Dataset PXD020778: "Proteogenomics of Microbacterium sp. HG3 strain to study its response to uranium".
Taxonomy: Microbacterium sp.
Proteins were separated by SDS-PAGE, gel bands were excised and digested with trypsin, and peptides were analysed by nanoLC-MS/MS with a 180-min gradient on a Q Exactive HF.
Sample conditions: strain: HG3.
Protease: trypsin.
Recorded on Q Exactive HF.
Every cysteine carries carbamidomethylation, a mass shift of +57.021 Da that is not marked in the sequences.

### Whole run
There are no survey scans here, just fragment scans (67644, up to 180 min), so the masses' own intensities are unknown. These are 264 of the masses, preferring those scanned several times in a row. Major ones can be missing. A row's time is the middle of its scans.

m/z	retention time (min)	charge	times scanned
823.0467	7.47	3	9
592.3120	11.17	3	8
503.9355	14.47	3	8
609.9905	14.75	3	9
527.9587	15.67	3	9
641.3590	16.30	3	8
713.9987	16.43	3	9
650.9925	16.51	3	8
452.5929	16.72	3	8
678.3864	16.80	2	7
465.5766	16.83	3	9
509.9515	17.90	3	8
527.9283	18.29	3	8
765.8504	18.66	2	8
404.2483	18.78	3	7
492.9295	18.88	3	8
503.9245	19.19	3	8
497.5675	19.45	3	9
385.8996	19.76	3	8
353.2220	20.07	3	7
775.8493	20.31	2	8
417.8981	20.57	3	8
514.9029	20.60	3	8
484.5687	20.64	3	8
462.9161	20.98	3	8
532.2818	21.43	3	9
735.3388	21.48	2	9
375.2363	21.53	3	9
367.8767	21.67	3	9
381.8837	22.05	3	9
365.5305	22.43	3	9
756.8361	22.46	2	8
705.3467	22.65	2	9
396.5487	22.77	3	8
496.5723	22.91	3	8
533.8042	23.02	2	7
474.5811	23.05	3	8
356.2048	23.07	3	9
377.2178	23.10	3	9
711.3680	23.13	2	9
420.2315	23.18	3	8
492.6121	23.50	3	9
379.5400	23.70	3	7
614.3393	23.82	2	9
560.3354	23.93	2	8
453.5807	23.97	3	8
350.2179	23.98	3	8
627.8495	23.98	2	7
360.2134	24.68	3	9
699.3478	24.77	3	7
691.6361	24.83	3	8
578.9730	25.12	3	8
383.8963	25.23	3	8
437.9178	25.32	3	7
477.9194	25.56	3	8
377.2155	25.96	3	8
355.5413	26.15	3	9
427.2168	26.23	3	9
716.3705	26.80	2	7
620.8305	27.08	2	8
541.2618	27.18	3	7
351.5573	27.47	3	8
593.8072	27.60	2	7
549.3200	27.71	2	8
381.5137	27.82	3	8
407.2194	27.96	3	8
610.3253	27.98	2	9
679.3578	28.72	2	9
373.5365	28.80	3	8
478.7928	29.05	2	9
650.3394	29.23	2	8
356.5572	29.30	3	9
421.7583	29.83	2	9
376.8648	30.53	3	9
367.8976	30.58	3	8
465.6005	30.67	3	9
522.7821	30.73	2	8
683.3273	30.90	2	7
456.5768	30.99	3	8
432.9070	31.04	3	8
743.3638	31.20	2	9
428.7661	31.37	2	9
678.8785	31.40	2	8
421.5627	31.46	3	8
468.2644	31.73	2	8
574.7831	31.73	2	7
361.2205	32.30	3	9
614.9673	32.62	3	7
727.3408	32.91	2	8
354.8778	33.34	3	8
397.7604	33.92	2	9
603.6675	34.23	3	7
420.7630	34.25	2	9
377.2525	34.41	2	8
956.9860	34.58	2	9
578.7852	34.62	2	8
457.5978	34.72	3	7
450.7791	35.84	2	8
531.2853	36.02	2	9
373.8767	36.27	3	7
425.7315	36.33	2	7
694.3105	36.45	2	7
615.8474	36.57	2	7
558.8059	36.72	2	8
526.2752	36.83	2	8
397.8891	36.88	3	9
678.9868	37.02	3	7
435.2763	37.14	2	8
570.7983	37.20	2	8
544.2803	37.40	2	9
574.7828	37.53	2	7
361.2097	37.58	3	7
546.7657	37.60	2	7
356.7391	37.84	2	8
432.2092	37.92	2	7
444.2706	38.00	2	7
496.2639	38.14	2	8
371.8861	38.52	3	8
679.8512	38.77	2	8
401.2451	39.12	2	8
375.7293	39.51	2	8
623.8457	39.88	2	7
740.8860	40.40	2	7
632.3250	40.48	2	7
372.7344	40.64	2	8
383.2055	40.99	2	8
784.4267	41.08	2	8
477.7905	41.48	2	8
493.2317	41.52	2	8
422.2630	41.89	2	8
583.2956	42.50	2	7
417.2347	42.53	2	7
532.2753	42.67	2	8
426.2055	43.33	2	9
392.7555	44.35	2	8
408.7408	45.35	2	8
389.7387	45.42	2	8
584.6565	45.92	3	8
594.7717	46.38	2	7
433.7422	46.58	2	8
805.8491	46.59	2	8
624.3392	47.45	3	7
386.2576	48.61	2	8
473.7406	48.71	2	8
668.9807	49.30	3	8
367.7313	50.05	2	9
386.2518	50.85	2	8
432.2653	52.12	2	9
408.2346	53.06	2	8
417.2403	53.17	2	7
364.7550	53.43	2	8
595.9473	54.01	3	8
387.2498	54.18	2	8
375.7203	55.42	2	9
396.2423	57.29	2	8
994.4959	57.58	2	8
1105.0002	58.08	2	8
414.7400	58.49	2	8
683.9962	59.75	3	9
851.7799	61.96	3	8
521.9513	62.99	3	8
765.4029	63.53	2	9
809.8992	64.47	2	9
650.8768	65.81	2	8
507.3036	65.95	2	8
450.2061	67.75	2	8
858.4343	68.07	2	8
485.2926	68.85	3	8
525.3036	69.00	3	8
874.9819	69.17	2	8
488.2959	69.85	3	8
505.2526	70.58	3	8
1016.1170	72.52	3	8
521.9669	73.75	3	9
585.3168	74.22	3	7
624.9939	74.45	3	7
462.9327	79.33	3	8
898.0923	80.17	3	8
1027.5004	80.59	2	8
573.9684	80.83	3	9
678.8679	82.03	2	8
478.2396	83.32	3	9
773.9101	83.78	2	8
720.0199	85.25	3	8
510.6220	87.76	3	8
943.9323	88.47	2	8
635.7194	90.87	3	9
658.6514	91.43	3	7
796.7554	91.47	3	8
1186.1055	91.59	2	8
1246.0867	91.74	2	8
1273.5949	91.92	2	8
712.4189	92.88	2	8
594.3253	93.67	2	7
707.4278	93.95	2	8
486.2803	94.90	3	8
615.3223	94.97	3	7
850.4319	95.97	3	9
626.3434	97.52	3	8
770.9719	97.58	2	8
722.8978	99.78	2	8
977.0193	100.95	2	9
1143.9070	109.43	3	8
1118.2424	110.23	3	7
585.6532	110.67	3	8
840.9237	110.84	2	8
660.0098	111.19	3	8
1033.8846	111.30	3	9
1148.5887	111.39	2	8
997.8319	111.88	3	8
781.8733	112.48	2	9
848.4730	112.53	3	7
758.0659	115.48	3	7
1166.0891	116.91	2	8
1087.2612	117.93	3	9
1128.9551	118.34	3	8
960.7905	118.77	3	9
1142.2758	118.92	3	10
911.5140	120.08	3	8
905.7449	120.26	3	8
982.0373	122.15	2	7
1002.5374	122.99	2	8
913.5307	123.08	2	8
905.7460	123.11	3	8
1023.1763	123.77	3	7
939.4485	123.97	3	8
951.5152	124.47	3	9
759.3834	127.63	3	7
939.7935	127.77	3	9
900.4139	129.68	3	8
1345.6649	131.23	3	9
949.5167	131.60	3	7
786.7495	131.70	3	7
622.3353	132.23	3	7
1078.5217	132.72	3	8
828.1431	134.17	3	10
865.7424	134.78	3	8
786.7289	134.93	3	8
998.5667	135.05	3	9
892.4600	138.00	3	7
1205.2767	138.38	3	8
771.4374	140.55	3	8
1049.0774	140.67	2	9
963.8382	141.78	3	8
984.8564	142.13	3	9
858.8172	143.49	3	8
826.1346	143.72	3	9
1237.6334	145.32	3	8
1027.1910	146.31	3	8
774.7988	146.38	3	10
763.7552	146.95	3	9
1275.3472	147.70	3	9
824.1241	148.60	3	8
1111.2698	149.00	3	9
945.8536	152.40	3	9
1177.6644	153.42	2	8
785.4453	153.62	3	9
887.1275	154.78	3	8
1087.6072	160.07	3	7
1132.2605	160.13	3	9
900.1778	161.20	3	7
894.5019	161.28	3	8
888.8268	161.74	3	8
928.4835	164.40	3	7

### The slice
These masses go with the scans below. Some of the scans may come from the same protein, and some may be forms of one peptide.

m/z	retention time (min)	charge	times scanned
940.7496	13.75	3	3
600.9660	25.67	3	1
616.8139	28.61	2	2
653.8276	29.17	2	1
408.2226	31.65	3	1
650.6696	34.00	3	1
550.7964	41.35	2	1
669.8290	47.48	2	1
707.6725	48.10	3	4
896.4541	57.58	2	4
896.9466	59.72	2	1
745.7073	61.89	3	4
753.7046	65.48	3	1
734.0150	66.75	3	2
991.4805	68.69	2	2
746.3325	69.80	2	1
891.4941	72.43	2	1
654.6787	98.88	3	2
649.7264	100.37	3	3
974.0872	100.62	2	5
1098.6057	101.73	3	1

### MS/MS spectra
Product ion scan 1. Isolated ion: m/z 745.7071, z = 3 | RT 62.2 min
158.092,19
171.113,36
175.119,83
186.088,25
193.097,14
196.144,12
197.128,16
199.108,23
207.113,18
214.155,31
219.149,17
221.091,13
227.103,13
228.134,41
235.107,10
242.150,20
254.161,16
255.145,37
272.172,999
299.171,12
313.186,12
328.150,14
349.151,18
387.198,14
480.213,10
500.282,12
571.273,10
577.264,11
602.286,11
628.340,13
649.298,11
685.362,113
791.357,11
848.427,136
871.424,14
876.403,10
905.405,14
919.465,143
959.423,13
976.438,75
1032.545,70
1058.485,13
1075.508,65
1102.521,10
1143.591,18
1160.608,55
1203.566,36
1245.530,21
Proposed peptide: TPEKDGYNAVQIAYGQIDPR, firm
Source protein: Large ribosomal subunit protein uL3 (rplC, A0AAJ5V914, Microbacterium maritypicum)
Marked peaks: 175.119 y1 | 272.172 y2 | 387.198 y3 | 500.282 y4 | 628.340 y5 | 685.362 y6 | 848.427 y7 | 919.465 y8 | 1032.545 y9 | 1160.608 y10 | 199.108 b2 | 328.150 b3 | 571.273 b5 | 791.357 b7 | 905.405 b8 | 976.438 b9 | 1075.508 b10 | 1203.566 b11 | 602.286 b11(2+) | 158.092 y1-NH3 | 254.161 y2-H2O | 255.145 y2-NH3 | 480.213 b9-NH3(2+) | 1058.485 b10-NH3 | 171.113 a2 | 186.088 internal-NA | 193.097 internal-GY-CO | 207.113 internal-AY-CO | 214.155 internal-QI-CO | 221.091 internal-GY | 227.103 internal-PE | 228.134 internal-VQ | 235.107 internal-AY | 242.150 internal-QI | 299.171 internal-AVQ | 313.186 internal-QIA | 349.151 internal-YNA

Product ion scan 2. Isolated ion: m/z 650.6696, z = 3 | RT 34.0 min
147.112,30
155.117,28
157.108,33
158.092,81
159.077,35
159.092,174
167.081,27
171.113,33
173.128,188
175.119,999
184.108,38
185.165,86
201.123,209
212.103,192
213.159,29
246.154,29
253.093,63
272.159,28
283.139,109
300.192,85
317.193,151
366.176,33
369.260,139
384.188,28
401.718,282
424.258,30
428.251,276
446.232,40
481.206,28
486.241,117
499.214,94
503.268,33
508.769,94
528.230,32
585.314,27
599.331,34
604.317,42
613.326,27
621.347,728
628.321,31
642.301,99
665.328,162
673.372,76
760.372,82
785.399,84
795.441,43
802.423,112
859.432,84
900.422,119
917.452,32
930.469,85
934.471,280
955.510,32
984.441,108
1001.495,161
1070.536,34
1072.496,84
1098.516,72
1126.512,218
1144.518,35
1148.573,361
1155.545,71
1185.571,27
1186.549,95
Proposed peptide: VLRHDPTDVDWLGRDR, firm
Marked peaks: 175.119 y1 | 503.268 y4 | 802.423 y6 | 401.718 y6(2+) | 917.452 y7 | 508.769 y8(2+) | 665.328 y11(2+) | 213.159 b2 | 369.260 b3 | 621.347 b5 | 934.471 b8 | 1148.573 b10 | 157.108 y1-H2O | 158.092 y1-NH3 | 486.241 y4-NH3 | 599.331 y5-NH3 | 785.399 y6-NH3 | 900.422 y7-NH3 | 604.317 b5-NH3 | 185.165 a2 | 171.113 internal-LG | 253.093 internal-HD | 528.230 internal-PTDVD | 159.092 imm W
Probably co-isolated: SLVAAVM[Oxidation]ANPPSK (2+), giving 147.112 y1 | 201.123 b2 | 300.192 b3 | 428.251 y4 | 613.326 y6 | 859.432 y8 | 930.469 y9

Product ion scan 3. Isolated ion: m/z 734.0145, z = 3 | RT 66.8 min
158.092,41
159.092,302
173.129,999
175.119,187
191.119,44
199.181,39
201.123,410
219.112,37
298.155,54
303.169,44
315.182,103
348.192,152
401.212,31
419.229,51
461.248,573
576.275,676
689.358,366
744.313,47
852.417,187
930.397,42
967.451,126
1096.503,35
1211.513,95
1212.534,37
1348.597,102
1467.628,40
Proposed peptide: SLFAWKQQDEDYIDGSAAR, firm
Marked peaks: 175.119 y1 | 461.248 y5 | 576.275 y6 | 689.358 y7 | 852.417 y8 | 967.451 y9 | 1096.503 y10 | 1211.513 y11 | 1467.628 y13 | 201.123 b2 | 348.192 b3 | 419.229 b4 | 158.092 y1-NH3 | 173.129 a2 | 191.119 internal-FA-CO | 219.112 internal-FA | 315.182 internal-WK | 159.092 imm W

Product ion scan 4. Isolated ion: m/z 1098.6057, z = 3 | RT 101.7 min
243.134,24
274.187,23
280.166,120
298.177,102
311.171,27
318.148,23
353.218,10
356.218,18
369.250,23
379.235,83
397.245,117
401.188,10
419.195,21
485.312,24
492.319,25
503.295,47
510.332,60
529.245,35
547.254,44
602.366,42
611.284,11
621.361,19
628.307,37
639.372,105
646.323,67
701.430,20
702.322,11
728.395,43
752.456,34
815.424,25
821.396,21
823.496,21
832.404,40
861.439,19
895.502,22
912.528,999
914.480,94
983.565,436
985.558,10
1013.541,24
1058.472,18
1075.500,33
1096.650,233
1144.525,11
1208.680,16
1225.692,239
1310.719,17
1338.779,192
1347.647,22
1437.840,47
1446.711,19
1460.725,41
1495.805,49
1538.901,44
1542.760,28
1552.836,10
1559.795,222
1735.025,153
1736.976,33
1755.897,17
Proposed peptide: LGM[Oxidation]TQVWNESGKLVPVTVIELAPNVVTQVR, firm
Source protein: Large ribosomal subunit protein uL3 (rplC, A0AAJ5V914, Microbacterium maritypicum)
Marked peaks: 274.187 y2 | 503.295 y4 | 602.366 y5 | 701.430 y6 | 912.528 y8 | 983.565 y9 | 1096.650 y10 | 1225.692 y11 | 1338.779 y12 | 1437.840 y13 | 1538.901 y14 | 1735.025 y16 | 318.148 b3 | 419.195 b4 | 547.254 b5 | 646.323 b6 | 832.404 b7 | 1075.500 b9 | 1347.647 b12 | 1460.725 b13 | 1559.795 b14 | 1755.897 b16 | 895.502 y8-NH3 | 1208.680 y11-NH3 | 401.188 b4-H2O | 529.245 b5-H2O | 628.307 b6-H2O | 1058.472 b9-NH3 | 1144.525 b10-H2O | 1542.760 b14-NH3 | 243.134 internal-IE | 280.166 internal-PVT-H2O | 298.177 internal-PVT | 311.171 internal-PNV | 356.218 internal-IEL | 397.245 internal-VPVT | 510.332 internal-PVTVI | 639.372 internal-PVTVIE

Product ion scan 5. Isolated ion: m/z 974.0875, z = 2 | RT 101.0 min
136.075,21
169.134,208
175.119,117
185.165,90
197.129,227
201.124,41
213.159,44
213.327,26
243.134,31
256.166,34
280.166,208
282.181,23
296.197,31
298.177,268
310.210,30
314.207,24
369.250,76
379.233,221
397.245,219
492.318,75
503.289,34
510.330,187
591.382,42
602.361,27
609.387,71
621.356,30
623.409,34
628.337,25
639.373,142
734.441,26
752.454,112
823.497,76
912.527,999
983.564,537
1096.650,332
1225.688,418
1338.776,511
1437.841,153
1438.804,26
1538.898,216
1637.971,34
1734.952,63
Compared with scan 4, the neutral mass is about 1346.63 Da lighter. The peaks in common include that scan's y5, y8, y9, y10, y11, y12, y13 and y14. Moved by the same mass: scan 4's b14 to 213.159 (b2 here).
Proposed peptide: LVPVTVIELAPNVVTQVR, firm
Source protein: Large ribosomal subunit protein uL3 (rplC, A0AAJ5V914, Microbacterium maritypicum)
Marked peaks: 175.119 y1 | 503.289 y4 | 602.361 y5 | 912.527 y8 | 983.564 y9 | 1096.650 y10 | 1225.688 y11 | 1338.776 y12 | 1437.841 y13 | 1538.898 y14 | 1637.971 y15 | 213.159 b2 | 310.210 b3 | 510.330 b5 | 609.387 b6 | 492.318 b5-H2O | 591.382 b6-H2O | 185.165 a2 | 169.134 internal-VP-CO | 197.129 internal-VP | 201.124 internal-VT | 243.134 internal-IE | 280.166 internal-PVT-H2O | 282.181 internal-LAP | 296.197 internal-VPV | 298.177 internal-PVT | 314.207 internal-TVI | 397.245 internal-VPVT | 639.373 internal-PVTVIE

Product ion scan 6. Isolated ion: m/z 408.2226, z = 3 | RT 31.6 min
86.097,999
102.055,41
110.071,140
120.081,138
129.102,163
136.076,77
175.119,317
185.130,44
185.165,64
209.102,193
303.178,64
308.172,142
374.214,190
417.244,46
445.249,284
Proposed peptide: AHVLDELAAQR, firm
Marked peaks: 175.119 y1 | 303.178 y2 | 374.214 y3 | 445.249 y4 | 209.102 b2 | 308.172 b3 | 185.130 internal-LA | 86.097 imm L/I | 102.055 imm E | 110.071 imm H

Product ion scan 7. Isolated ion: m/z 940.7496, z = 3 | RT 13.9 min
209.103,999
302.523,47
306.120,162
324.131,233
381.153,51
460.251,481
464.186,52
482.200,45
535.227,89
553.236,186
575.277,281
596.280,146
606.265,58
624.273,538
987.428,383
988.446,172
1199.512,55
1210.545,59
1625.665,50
Proposed peptide: HADGTAAPGAEPSTSDRPDAPEDDSPTR, good
Marked peaks: 460.251 y4 | 575.277 y5 | 987.428 y9 | 1199.512 y11 | 209.103 b2 | 324.131 b3 | 381.153 b4 | 482.200 b5 | 553.236 b6 | 624.273 b7 | 306.120 b3-H2O | 464.186 b5-H2O | 535.227 b6-H2O | 606.265 b7-H2O | 596.280 a7

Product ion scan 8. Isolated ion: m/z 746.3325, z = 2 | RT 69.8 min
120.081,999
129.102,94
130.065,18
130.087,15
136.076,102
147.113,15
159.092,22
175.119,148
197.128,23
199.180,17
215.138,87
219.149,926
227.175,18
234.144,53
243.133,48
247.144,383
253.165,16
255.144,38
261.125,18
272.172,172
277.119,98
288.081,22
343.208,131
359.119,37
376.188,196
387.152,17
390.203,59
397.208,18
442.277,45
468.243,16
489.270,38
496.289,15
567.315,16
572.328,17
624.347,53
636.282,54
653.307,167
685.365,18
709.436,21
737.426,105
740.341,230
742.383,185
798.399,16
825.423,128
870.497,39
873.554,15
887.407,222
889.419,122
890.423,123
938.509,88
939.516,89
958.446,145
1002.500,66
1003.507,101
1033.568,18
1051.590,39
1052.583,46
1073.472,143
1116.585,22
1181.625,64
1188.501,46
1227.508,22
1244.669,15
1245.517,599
Proposed peptide: FVGDDAFSPYSMR, firm
Marked peaks: 175.119 y1 | 653.307 y5 | 740.341 y6 | 887.407 y7 | 958.446 y8 | 1073.472 y9 | 1188.501 y10 | 1245.517 y11 | 247.144 b2 | 636.282 y5-NH3 | 1227.508 y11-H2O | 219.149 a2 | 261.125 internal-PY | 288.081 internal-GDD | 359.119 internal-GDDA | 387.152 internal-VGDD | 120.081 imm F | 136.076 imm Y

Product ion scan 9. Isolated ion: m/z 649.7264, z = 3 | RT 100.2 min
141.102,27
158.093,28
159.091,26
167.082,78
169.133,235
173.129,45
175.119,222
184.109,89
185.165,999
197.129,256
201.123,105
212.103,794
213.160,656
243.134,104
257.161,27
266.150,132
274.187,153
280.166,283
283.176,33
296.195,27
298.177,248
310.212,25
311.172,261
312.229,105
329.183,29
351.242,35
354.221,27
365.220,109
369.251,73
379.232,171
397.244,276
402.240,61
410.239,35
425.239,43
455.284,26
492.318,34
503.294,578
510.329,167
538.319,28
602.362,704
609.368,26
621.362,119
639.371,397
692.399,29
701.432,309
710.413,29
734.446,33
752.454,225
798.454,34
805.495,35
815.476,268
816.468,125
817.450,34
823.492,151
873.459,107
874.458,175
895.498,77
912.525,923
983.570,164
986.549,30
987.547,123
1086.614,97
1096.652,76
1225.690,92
The same neutral mass as scan 5, in a different charge state. Shared peaks include scan 5's b5, y1, y4, y5, y8, y9, y10 and y11.
Proposed peptide: LVPVTVIELAPNVVTQVR, firm
Source protein: Large ribosomal subunit protein uL3 (rplC, A0AAJ5V914, Microbacterium maritypicum)
Marked peaks: 175.119 y1 | 274.187 y2 | 503.294 y4 | 602.362 y5 | 701.432 y6 | 815.476 y7 | 912.525 y8 | 983.570 y9 | 1096.652 y10 | 1225.690 y11 | 213.160 b2 | 310.212 b3 | 510.329 b5 | 158.093 y1-NH3 | 257.161 y2-NH3 | 798.454 y7-NH3 | 895.498 y8-NH3 | 710.413 y13-H2O(2+) | 492.318 b5-H2O | 185.165 a2 | 169.133 internal-VP-CO | 173.129 internal-VT-CO | 184.109 internal-PN-CO | 197.129 internal-VP | 201.123 internal-VT | 212.103 internal-PN | 243.134 internal-IE | 280.166 internal-PVT-H2O | 296.195 internal-VPV | 298.177 internal-PVT | 311.172 internal-PNV | 329.183 internal-VTQ | 397.244 internal-VPVT | 410.239 internal-PNVV | 455.284 internal-VIEL | 639.371 internal-PVTVIE

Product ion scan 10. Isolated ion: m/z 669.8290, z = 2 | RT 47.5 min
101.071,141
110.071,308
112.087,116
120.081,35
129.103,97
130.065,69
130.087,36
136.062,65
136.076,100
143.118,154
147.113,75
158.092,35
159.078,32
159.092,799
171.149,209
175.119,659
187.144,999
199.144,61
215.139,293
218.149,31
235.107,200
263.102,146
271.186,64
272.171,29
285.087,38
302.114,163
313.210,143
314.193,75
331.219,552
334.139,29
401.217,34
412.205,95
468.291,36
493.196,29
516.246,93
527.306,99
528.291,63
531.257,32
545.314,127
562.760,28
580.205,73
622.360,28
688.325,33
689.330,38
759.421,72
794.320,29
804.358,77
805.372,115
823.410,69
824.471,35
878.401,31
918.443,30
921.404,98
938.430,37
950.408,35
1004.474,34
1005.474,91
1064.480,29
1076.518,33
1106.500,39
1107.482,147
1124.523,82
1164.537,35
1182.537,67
Proposed peptide: TLWDYDVDRR, firm
Marked peaks: 175.119 y1 | 331.219 y2 | 545.314 y4 | 823.410 y6 | 412.205 y6(2+) | 938.430 y7 | 1124.523 y8 | 562.760 y8(2+) | 215.139 b2 | 401.217 b3 | 516.246 b4 | 1164.537 b9 | 158.092 y1-NH3 | 313.210 y2-H2O | 314.193 y2-NH3 | 527.306 y4-H2O | 528.291 y4-NH3 | 921.404 y7-NH3 | 1106.500 y8-H2O | 1107.482 y8-NH3 | 187.144 a2 | 302.114 internal-WD | 493.196 internal-DYDV | 580.205 internal-WDYD | 112.087 imm R-NH3 | 136.076 imm Y | 159.092 imm W

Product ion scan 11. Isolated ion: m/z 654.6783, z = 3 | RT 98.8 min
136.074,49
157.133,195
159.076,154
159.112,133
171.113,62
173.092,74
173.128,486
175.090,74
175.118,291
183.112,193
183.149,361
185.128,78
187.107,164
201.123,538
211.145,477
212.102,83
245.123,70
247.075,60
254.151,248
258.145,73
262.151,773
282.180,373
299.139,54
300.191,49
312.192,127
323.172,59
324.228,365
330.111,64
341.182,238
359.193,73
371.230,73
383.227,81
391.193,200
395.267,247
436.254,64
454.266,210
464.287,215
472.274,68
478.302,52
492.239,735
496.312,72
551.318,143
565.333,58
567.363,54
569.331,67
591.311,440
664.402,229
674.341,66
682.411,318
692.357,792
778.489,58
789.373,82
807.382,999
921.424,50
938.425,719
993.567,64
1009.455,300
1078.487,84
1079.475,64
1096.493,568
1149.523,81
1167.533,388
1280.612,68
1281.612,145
Proposed peptide: ISVATPLLASAMDTVTESR, firm
Marked peaks: 175.118 y1 | 262.151 y2 | 391.193 y3 | 492.239 y4 | 591.311 y5 | 692.357 y6 | 807.382 y7 | 938.425 y8 | 1009.455 y9 | 1096.493 y10 | 1167.533 y11 | 1280.612 y12 | 201.123 b2 | 300.191 b3 | 371.230 b4 | 472.274 b5 | 569.331 b6 | 682.411 b7 | 245.123 y2-NH3 | 674.341 y6-H2O | 789.373 y7-H2O | 1078.487 y10-H2O | 1079.475 y10-NH3 | 1149.523 y11-H2O | 183.112 b2-H2O | 282.180 b3-H2O | 454.266 b5-H2O | 551.318 b6-H2O | 664.402 b7-H2O | 173.128 a2 | 157.133 internal-LA-CO | 159.076 internal-AS | 159.112 internal-SV-CO | 171.113 internal-VA | 173.092 internal-AT | 183.149 internal-PL-CO | 185.128 internal-LA | 187.107 internal-SV | 211.145 internal-PL | 247.075 internal-MD | 258.145 internal-SVA | 312.192 internal-TPL | 324.228 internal-PLL | 359.193 internal-SVAT | 383.227 internal-ATPL | 395.267 internal-PLLA

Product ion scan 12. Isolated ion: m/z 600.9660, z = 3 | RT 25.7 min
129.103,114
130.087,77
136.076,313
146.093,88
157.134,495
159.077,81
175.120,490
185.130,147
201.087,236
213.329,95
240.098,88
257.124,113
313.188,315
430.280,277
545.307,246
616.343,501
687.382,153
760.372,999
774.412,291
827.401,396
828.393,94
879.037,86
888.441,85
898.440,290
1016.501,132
Proposed peptide: GRVQEAGEAESAADLAAR, good
Marked peaks: 175.120 y1 | 430.280 y4 | 545.307 y5 | 616.343 y6 | 687.382 y7 | 774.412 y8 | 827.401 b8 | 898.440 b9 | 157.134 internal-LA-CO | 159.077 internal-SA | 185.130 internal-LA | 201.087 internal-EA

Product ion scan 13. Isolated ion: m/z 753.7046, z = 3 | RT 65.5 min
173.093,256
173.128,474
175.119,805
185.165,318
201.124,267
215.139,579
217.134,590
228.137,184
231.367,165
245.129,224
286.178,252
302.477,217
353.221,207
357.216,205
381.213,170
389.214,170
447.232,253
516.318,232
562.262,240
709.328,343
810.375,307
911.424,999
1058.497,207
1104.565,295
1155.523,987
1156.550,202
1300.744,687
Proposed peptide: ISLTEKGEM[Oxidation]VPFTTFDTNGR, good
Marked peaks: 175.119 y1 | 447.232 y4 | 562.262 y5 | 709.328 y6 | 810.375 y7 | 911.424 y8 | 1058.497 y9 | 201.124 b2 | 1104.565 b10 | 173.128 a2 | 215.139 internal-LT | 217.134 internal-PF-CO | 245.129 internal-PF

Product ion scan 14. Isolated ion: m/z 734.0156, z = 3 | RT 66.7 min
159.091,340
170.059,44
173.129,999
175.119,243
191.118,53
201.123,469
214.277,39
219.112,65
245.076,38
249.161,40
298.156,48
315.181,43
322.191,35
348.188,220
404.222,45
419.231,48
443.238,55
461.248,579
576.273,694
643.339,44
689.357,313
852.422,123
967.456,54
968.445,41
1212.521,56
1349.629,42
Same precursor as scan 3 and at about the same time. Shared peaks include scan 3's b3, b4, y1, y5, y6, y7, y8 and y9.
Proposed peptide: SLFAWKQQDEDYIDGSAAR, firm
Marked peaks: 175.119 y1 | 404.222 y4 | 461.248 y5 | 576.273 y6 | 689.357 y7 | 852.422 y8 | 967.456 y9 | 201.123 b2 | 348.188 b3 | 419.231 b4 | 443.238 y5-H2O | 173.129 a2 | 191.118 internal-FA-CO | 219.112 internal-FA | 245.076 internal-DE | 315.181 internal-WK | 159.091 imm W

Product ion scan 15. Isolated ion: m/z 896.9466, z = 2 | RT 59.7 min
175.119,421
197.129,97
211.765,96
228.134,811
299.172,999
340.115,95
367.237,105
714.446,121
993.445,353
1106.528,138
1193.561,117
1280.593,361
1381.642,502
Proposed peptide: LNALTSSLSEATEQ[Deamidated]EAK, fair
Marked peaks: 993.445 y9 | 1106.528 y10 | 1193.561 y11 | 1280.593 y12 | 1381.642 y13 | 228.134 b2 | 299.172 b3

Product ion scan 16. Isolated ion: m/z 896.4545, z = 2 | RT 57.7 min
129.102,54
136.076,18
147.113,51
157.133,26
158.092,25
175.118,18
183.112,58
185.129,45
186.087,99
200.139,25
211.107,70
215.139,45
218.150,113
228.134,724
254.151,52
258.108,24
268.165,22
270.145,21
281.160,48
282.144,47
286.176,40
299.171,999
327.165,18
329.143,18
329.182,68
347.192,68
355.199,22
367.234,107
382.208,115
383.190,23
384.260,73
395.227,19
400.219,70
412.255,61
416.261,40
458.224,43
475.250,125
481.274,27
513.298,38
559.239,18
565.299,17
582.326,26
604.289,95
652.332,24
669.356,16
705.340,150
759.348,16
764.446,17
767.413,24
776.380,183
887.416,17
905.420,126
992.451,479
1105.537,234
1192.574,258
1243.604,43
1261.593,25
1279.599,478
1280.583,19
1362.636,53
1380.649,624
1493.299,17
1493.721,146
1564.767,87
Proposed peptide: LNALTSSLSEATEQEAK, firm
Marked peaks: 147.113 y1 | 218.150 y2 | 347.192 y3 | 475.250 y4 | 604.289 y5 | 705.340 y6 | 776.380 y7 | 905.420 y8 | 992.451 y9 | 1105.537 y10 | 1192.574 y11 | 1279.599 y12 | 1380.649 y13 | 1493.721 y14 | 1564.767 y15 | 228.134 b2 | 299.171 b3 | 412.255 b4 | 513.298 b5 | 129.102 y1-H2O | 329.182 y3-H2O | 458.224 y4-NH3 | 759.348 y7-NH3 | 887.416 y8-H2O | 1261.593 y12-H2O | 1362.636 y13-H2O | 211.107 b2-NH3 | 281.160 b3-H2O | 282.144 b3-NH3 | 395.227 b4-NH3 | 582.326 b6-H2O | 669.356 b7-H2O | 200.139 a2 | 384.260 a4 | 157.133 internal-AL-CO | 158.092 internal-NA-CO | 185.129 internal-AL | 186.087 internal-NA | 215.139 internal-LT | 258.108 internal-EQ | 268.165 internal-ALT-H2O | 286.176 internal-ALT | 329.143 internal-QEA | 400.219 internal-NALT

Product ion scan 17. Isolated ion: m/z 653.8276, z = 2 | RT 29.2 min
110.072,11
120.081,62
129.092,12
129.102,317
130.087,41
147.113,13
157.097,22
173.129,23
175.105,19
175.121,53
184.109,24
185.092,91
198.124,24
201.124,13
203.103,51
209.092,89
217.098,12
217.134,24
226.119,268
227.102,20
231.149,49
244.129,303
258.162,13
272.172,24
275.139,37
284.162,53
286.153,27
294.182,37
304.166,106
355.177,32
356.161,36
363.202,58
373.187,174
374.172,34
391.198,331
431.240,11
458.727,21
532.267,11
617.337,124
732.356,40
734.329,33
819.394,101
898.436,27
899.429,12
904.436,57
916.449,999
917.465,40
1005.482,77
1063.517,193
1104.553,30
Proposed peptide: DKFPSDTNVQR, firm
Marked peaks: 175.121 y1 | 617.337 y5 | 819.394 y7 | 916.449 y8 | 458.727 y8(2+) | 1063.517 y9 | 532.267 y9(2+) | 244.129 b2 | 391.198 b3 | 286.153 y2-NH3 | 898.436 y8-H2O | 899.429 y8-NH3 | 226.119 b2-H2O | 227.102 b2-NH3 | 373.187 b3-H2O | 374.172 b3-NH3 | 363.202 a3 | 157.097 internal-PS-CO | 185.092 internal-PS | 120.081 imm F

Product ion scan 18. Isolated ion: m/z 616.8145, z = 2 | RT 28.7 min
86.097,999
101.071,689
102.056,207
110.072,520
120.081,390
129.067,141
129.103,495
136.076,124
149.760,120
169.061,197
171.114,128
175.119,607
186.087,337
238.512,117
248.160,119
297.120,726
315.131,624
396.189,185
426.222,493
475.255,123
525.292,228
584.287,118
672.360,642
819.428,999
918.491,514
Proposed peptide: EGQVFFVHNR, firm
Marked peaks: 175.119 y1 | 426.222 y3 | 525.292 y4 | 672.360 y5 | 819.428 y6 | 918.491 y7 | 315.131 b3 | 169.061 b2-H2O | 297.120 b3-H2O | 396.189 b4-H2O | 102.056 a1 | 186.087 internal-GQ | 101.071 imm Q | 110.072 imm H | 120.081 imm F

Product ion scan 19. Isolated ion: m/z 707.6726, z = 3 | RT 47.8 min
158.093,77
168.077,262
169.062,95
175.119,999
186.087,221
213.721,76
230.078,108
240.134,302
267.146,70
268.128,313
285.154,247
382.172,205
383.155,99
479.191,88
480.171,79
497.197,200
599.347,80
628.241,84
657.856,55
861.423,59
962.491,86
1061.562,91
Proposed peptide: QGVDNMYESDQVRPVLDR, good
Marked peaks: 175.119 y1 | 599.347 y5 | 861.423 y14(2+) | 186.087 b2 | 285.154 b3 | 168.077 b2-H2O | 169.062 b2-NH3 | 267.146 b3-H2O | 268.128 b3-NH3 | 382.172 b4-H2O | 383.155 b4-NH3 | 497.197 b5-NH3 | 628.241 b6-NH3 | 158.093 a2 | 230.078 internal-DN

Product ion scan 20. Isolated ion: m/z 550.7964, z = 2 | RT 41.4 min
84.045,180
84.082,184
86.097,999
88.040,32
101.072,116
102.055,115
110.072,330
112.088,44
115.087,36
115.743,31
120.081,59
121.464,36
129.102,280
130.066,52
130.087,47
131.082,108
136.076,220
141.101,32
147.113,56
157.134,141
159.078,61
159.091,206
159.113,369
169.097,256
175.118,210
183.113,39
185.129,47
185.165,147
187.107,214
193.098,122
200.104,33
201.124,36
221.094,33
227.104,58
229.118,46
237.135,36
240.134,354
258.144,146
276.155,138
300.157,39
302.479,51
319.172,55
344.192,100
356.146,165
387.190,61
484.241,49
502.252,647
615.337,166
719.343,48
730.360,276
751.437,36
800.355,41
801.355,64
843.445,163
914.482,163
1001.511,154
Proposed peptide: VSALDIPEEK, firm
Marked peaks: 147.113 y1 | 276.155 y2 | 502.252 y4 | 615.337 y5 | 730.360 y6 | 843.445 y7 | 914.482 y8 | 1001.511 y9 | 187.107 b2 | 258.144 b3 | 129.102 y1-H2O | 130.087 y1-NH3 | 387.190 y3-H2O | 484.241 y4-H2O | 169.097 b2-H2O | 240.134 b3-H2O | 159.113 a2 | 131.082 internal-SA-CO | 157.134 internal-AL-CO | 159.078 internal-SA | 185.129 internal-AL | 201.124 internal-LD-CO | 227.104 internal-PE | 229.118 internal-LD | 300.157 internal-ALD | 356.146 internal-PEE | 84.045 imm E-H2O | 84.082 imm K-NH3 | 86.097 imm L/I | 88.040 imm D | 102.055 imm E

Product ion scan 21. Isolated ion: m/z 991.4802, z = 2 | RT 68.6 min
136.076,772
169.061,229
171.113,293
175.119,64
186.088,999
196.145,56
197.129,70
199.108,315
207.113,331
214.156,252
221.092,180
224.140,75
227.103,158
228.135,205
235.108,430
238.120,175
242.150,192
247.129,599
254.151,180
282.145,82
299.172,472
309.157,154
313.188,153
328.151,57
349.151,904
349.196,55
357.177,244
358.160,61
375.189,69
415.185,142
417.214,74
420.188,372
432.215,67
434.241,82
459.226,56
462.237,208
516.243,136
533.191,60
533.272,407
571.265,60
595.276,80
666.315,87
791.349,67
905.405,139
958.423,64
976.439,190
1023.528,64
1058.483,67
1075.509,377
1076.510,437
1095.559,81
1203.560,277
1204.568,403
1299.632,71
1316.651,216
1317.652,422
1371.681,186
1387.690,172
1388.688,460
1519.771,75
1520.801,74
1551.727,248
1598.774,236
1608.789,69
Relative to scan 1, the neutral mass is about 253.15 Da lighter. Shared peaks include that scan's b2, b3, b7, b8, b9, b10 and b11. Moved by the same mass: scan 1's y4 to 247.129 (y2 here), y5 to 375.189 (y3 here), y6 to 432.215 (y4 here), y7 to 595.276 (y5 here), y8 to 666.315 (y6 here).
Proposed peptide: TPEKDGYNAVQIAYGQID, firm
Source protein: Large ribosomal subunit protein uL3 (rplC, A0AAJ5V914, Microbacterium maritypicum)
Marked peaks: 247.129 y2 | 375.189 y3 | 432.215 y4 | 595.276 y5 | 666.315 y6 | 199.108 b2 | 328.151 b3 | 791.349 b7 | 905.405 b8 | 976.439 b9 | 1075.509 b10 | 1203.560 b11 | 1316.651 b12 | 1387.690 b13 | 357.177 y3-H2O | 358.160 y3-NH3 | 415.185 y4-NH3 | 958.423 b9-H2O | 1058.483 b10-NH3 | 1299.632 b12-NH3 | 171.113 a2 | 299.172 internal-AVQ | 313.188 internal-QIA | 349.151 internal-YNA | 420.188 internal-AYGQ | 462.237 internal-YGQI | 136.076 imm Y | 1076.510 b10 M+1 | 1204.568 b11 M+1

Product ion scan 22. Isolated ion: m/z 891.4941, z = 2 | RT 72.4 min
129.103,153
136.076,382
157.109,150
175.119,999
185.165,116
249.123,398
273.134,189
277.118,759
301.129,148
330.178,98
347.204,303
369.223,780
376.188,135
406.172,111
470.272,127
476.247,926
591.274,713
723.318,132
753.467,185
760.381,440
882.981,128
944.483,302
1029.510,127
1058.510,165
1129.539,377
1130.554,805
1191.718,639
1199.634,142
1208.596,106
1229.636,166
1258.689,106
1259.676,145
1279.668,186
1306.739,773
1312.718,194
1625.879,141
Proposed peptide: RLAELVAPLIDDETAR, firm
Marked peaks: 175.119 y1 | 347.204 y3 | 476.247 y4 | 591.274 y5 | 1029.510 y9 | 1199.634 y11 | 1312.718 y12 | 1625.879 y15 | 470.272 b4 | 753.467 b7 | 1191.718 b11 | 1306.739 b12 | 157.109 y1-H2O | 330.178 y3-NH3 | 882.981 prec-NH3(2+)

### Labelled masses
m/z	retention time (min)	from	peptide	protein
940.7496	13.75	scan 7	HADGTAAPGAEPSTSDRPDAPEDDSPTR	-
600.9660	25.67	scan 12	GRVQEAGEAESAADLAAR	-
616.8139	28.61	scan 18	EGQVFFVHNR	-
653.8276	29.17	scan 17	DKFPSDTNVQR	-
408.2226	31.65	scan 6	AHVLDELAAQR	-
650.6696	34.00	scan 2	VLRHDPTDVDWLGRDR	-
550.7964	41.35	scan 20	VSALDIPEEK	-
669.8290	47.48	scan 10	TLWDYDVDRR	-
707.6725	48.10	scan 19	QGVDNMYESDQVRPVLDR	-
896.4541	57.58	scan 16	LNALTSSLSEATEQEAK	-
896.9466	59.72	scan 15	LNALTSSLSEATEQ[Deamidated]EAK (uncertain)	-
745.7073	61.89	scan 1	TPEKDGYNAVQIAYGQIDPR	rplC
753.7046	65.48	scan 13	ISLTEKGEM[Oxidation]VPFTTFDTNGR	-
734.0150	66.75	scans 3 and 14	SLFAWKQQDEDYIDGSAAR	-
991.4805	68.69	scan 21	TPEKDGYNAVQIAYGQID	rplC
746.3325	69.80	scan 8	FVGDDAFSPYSMR	-
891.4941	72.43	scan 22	RLAELVAPLIDDETAR	-
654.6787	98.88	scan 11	ISVATPLLASAMDTVTESR	-
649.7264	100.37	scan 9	LVPVTVIELAPNVVTQVR	rplC
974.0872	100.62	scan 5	LVPVTVIELAPNVVTQVR	rplC
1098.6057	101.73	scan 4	LGM[Oxidation]TQVWNESGKLVPVTVIELAPNVVTQVR	rplC

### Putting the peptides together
- Scans 1, 4, 5, 9 and 21: 4 peptides of Large ribosomal subunit protein uL3 (rplC, A0AAJ5V914, Microbacterium maritypicum). These scans cover residues 17-66 of its 219 residues.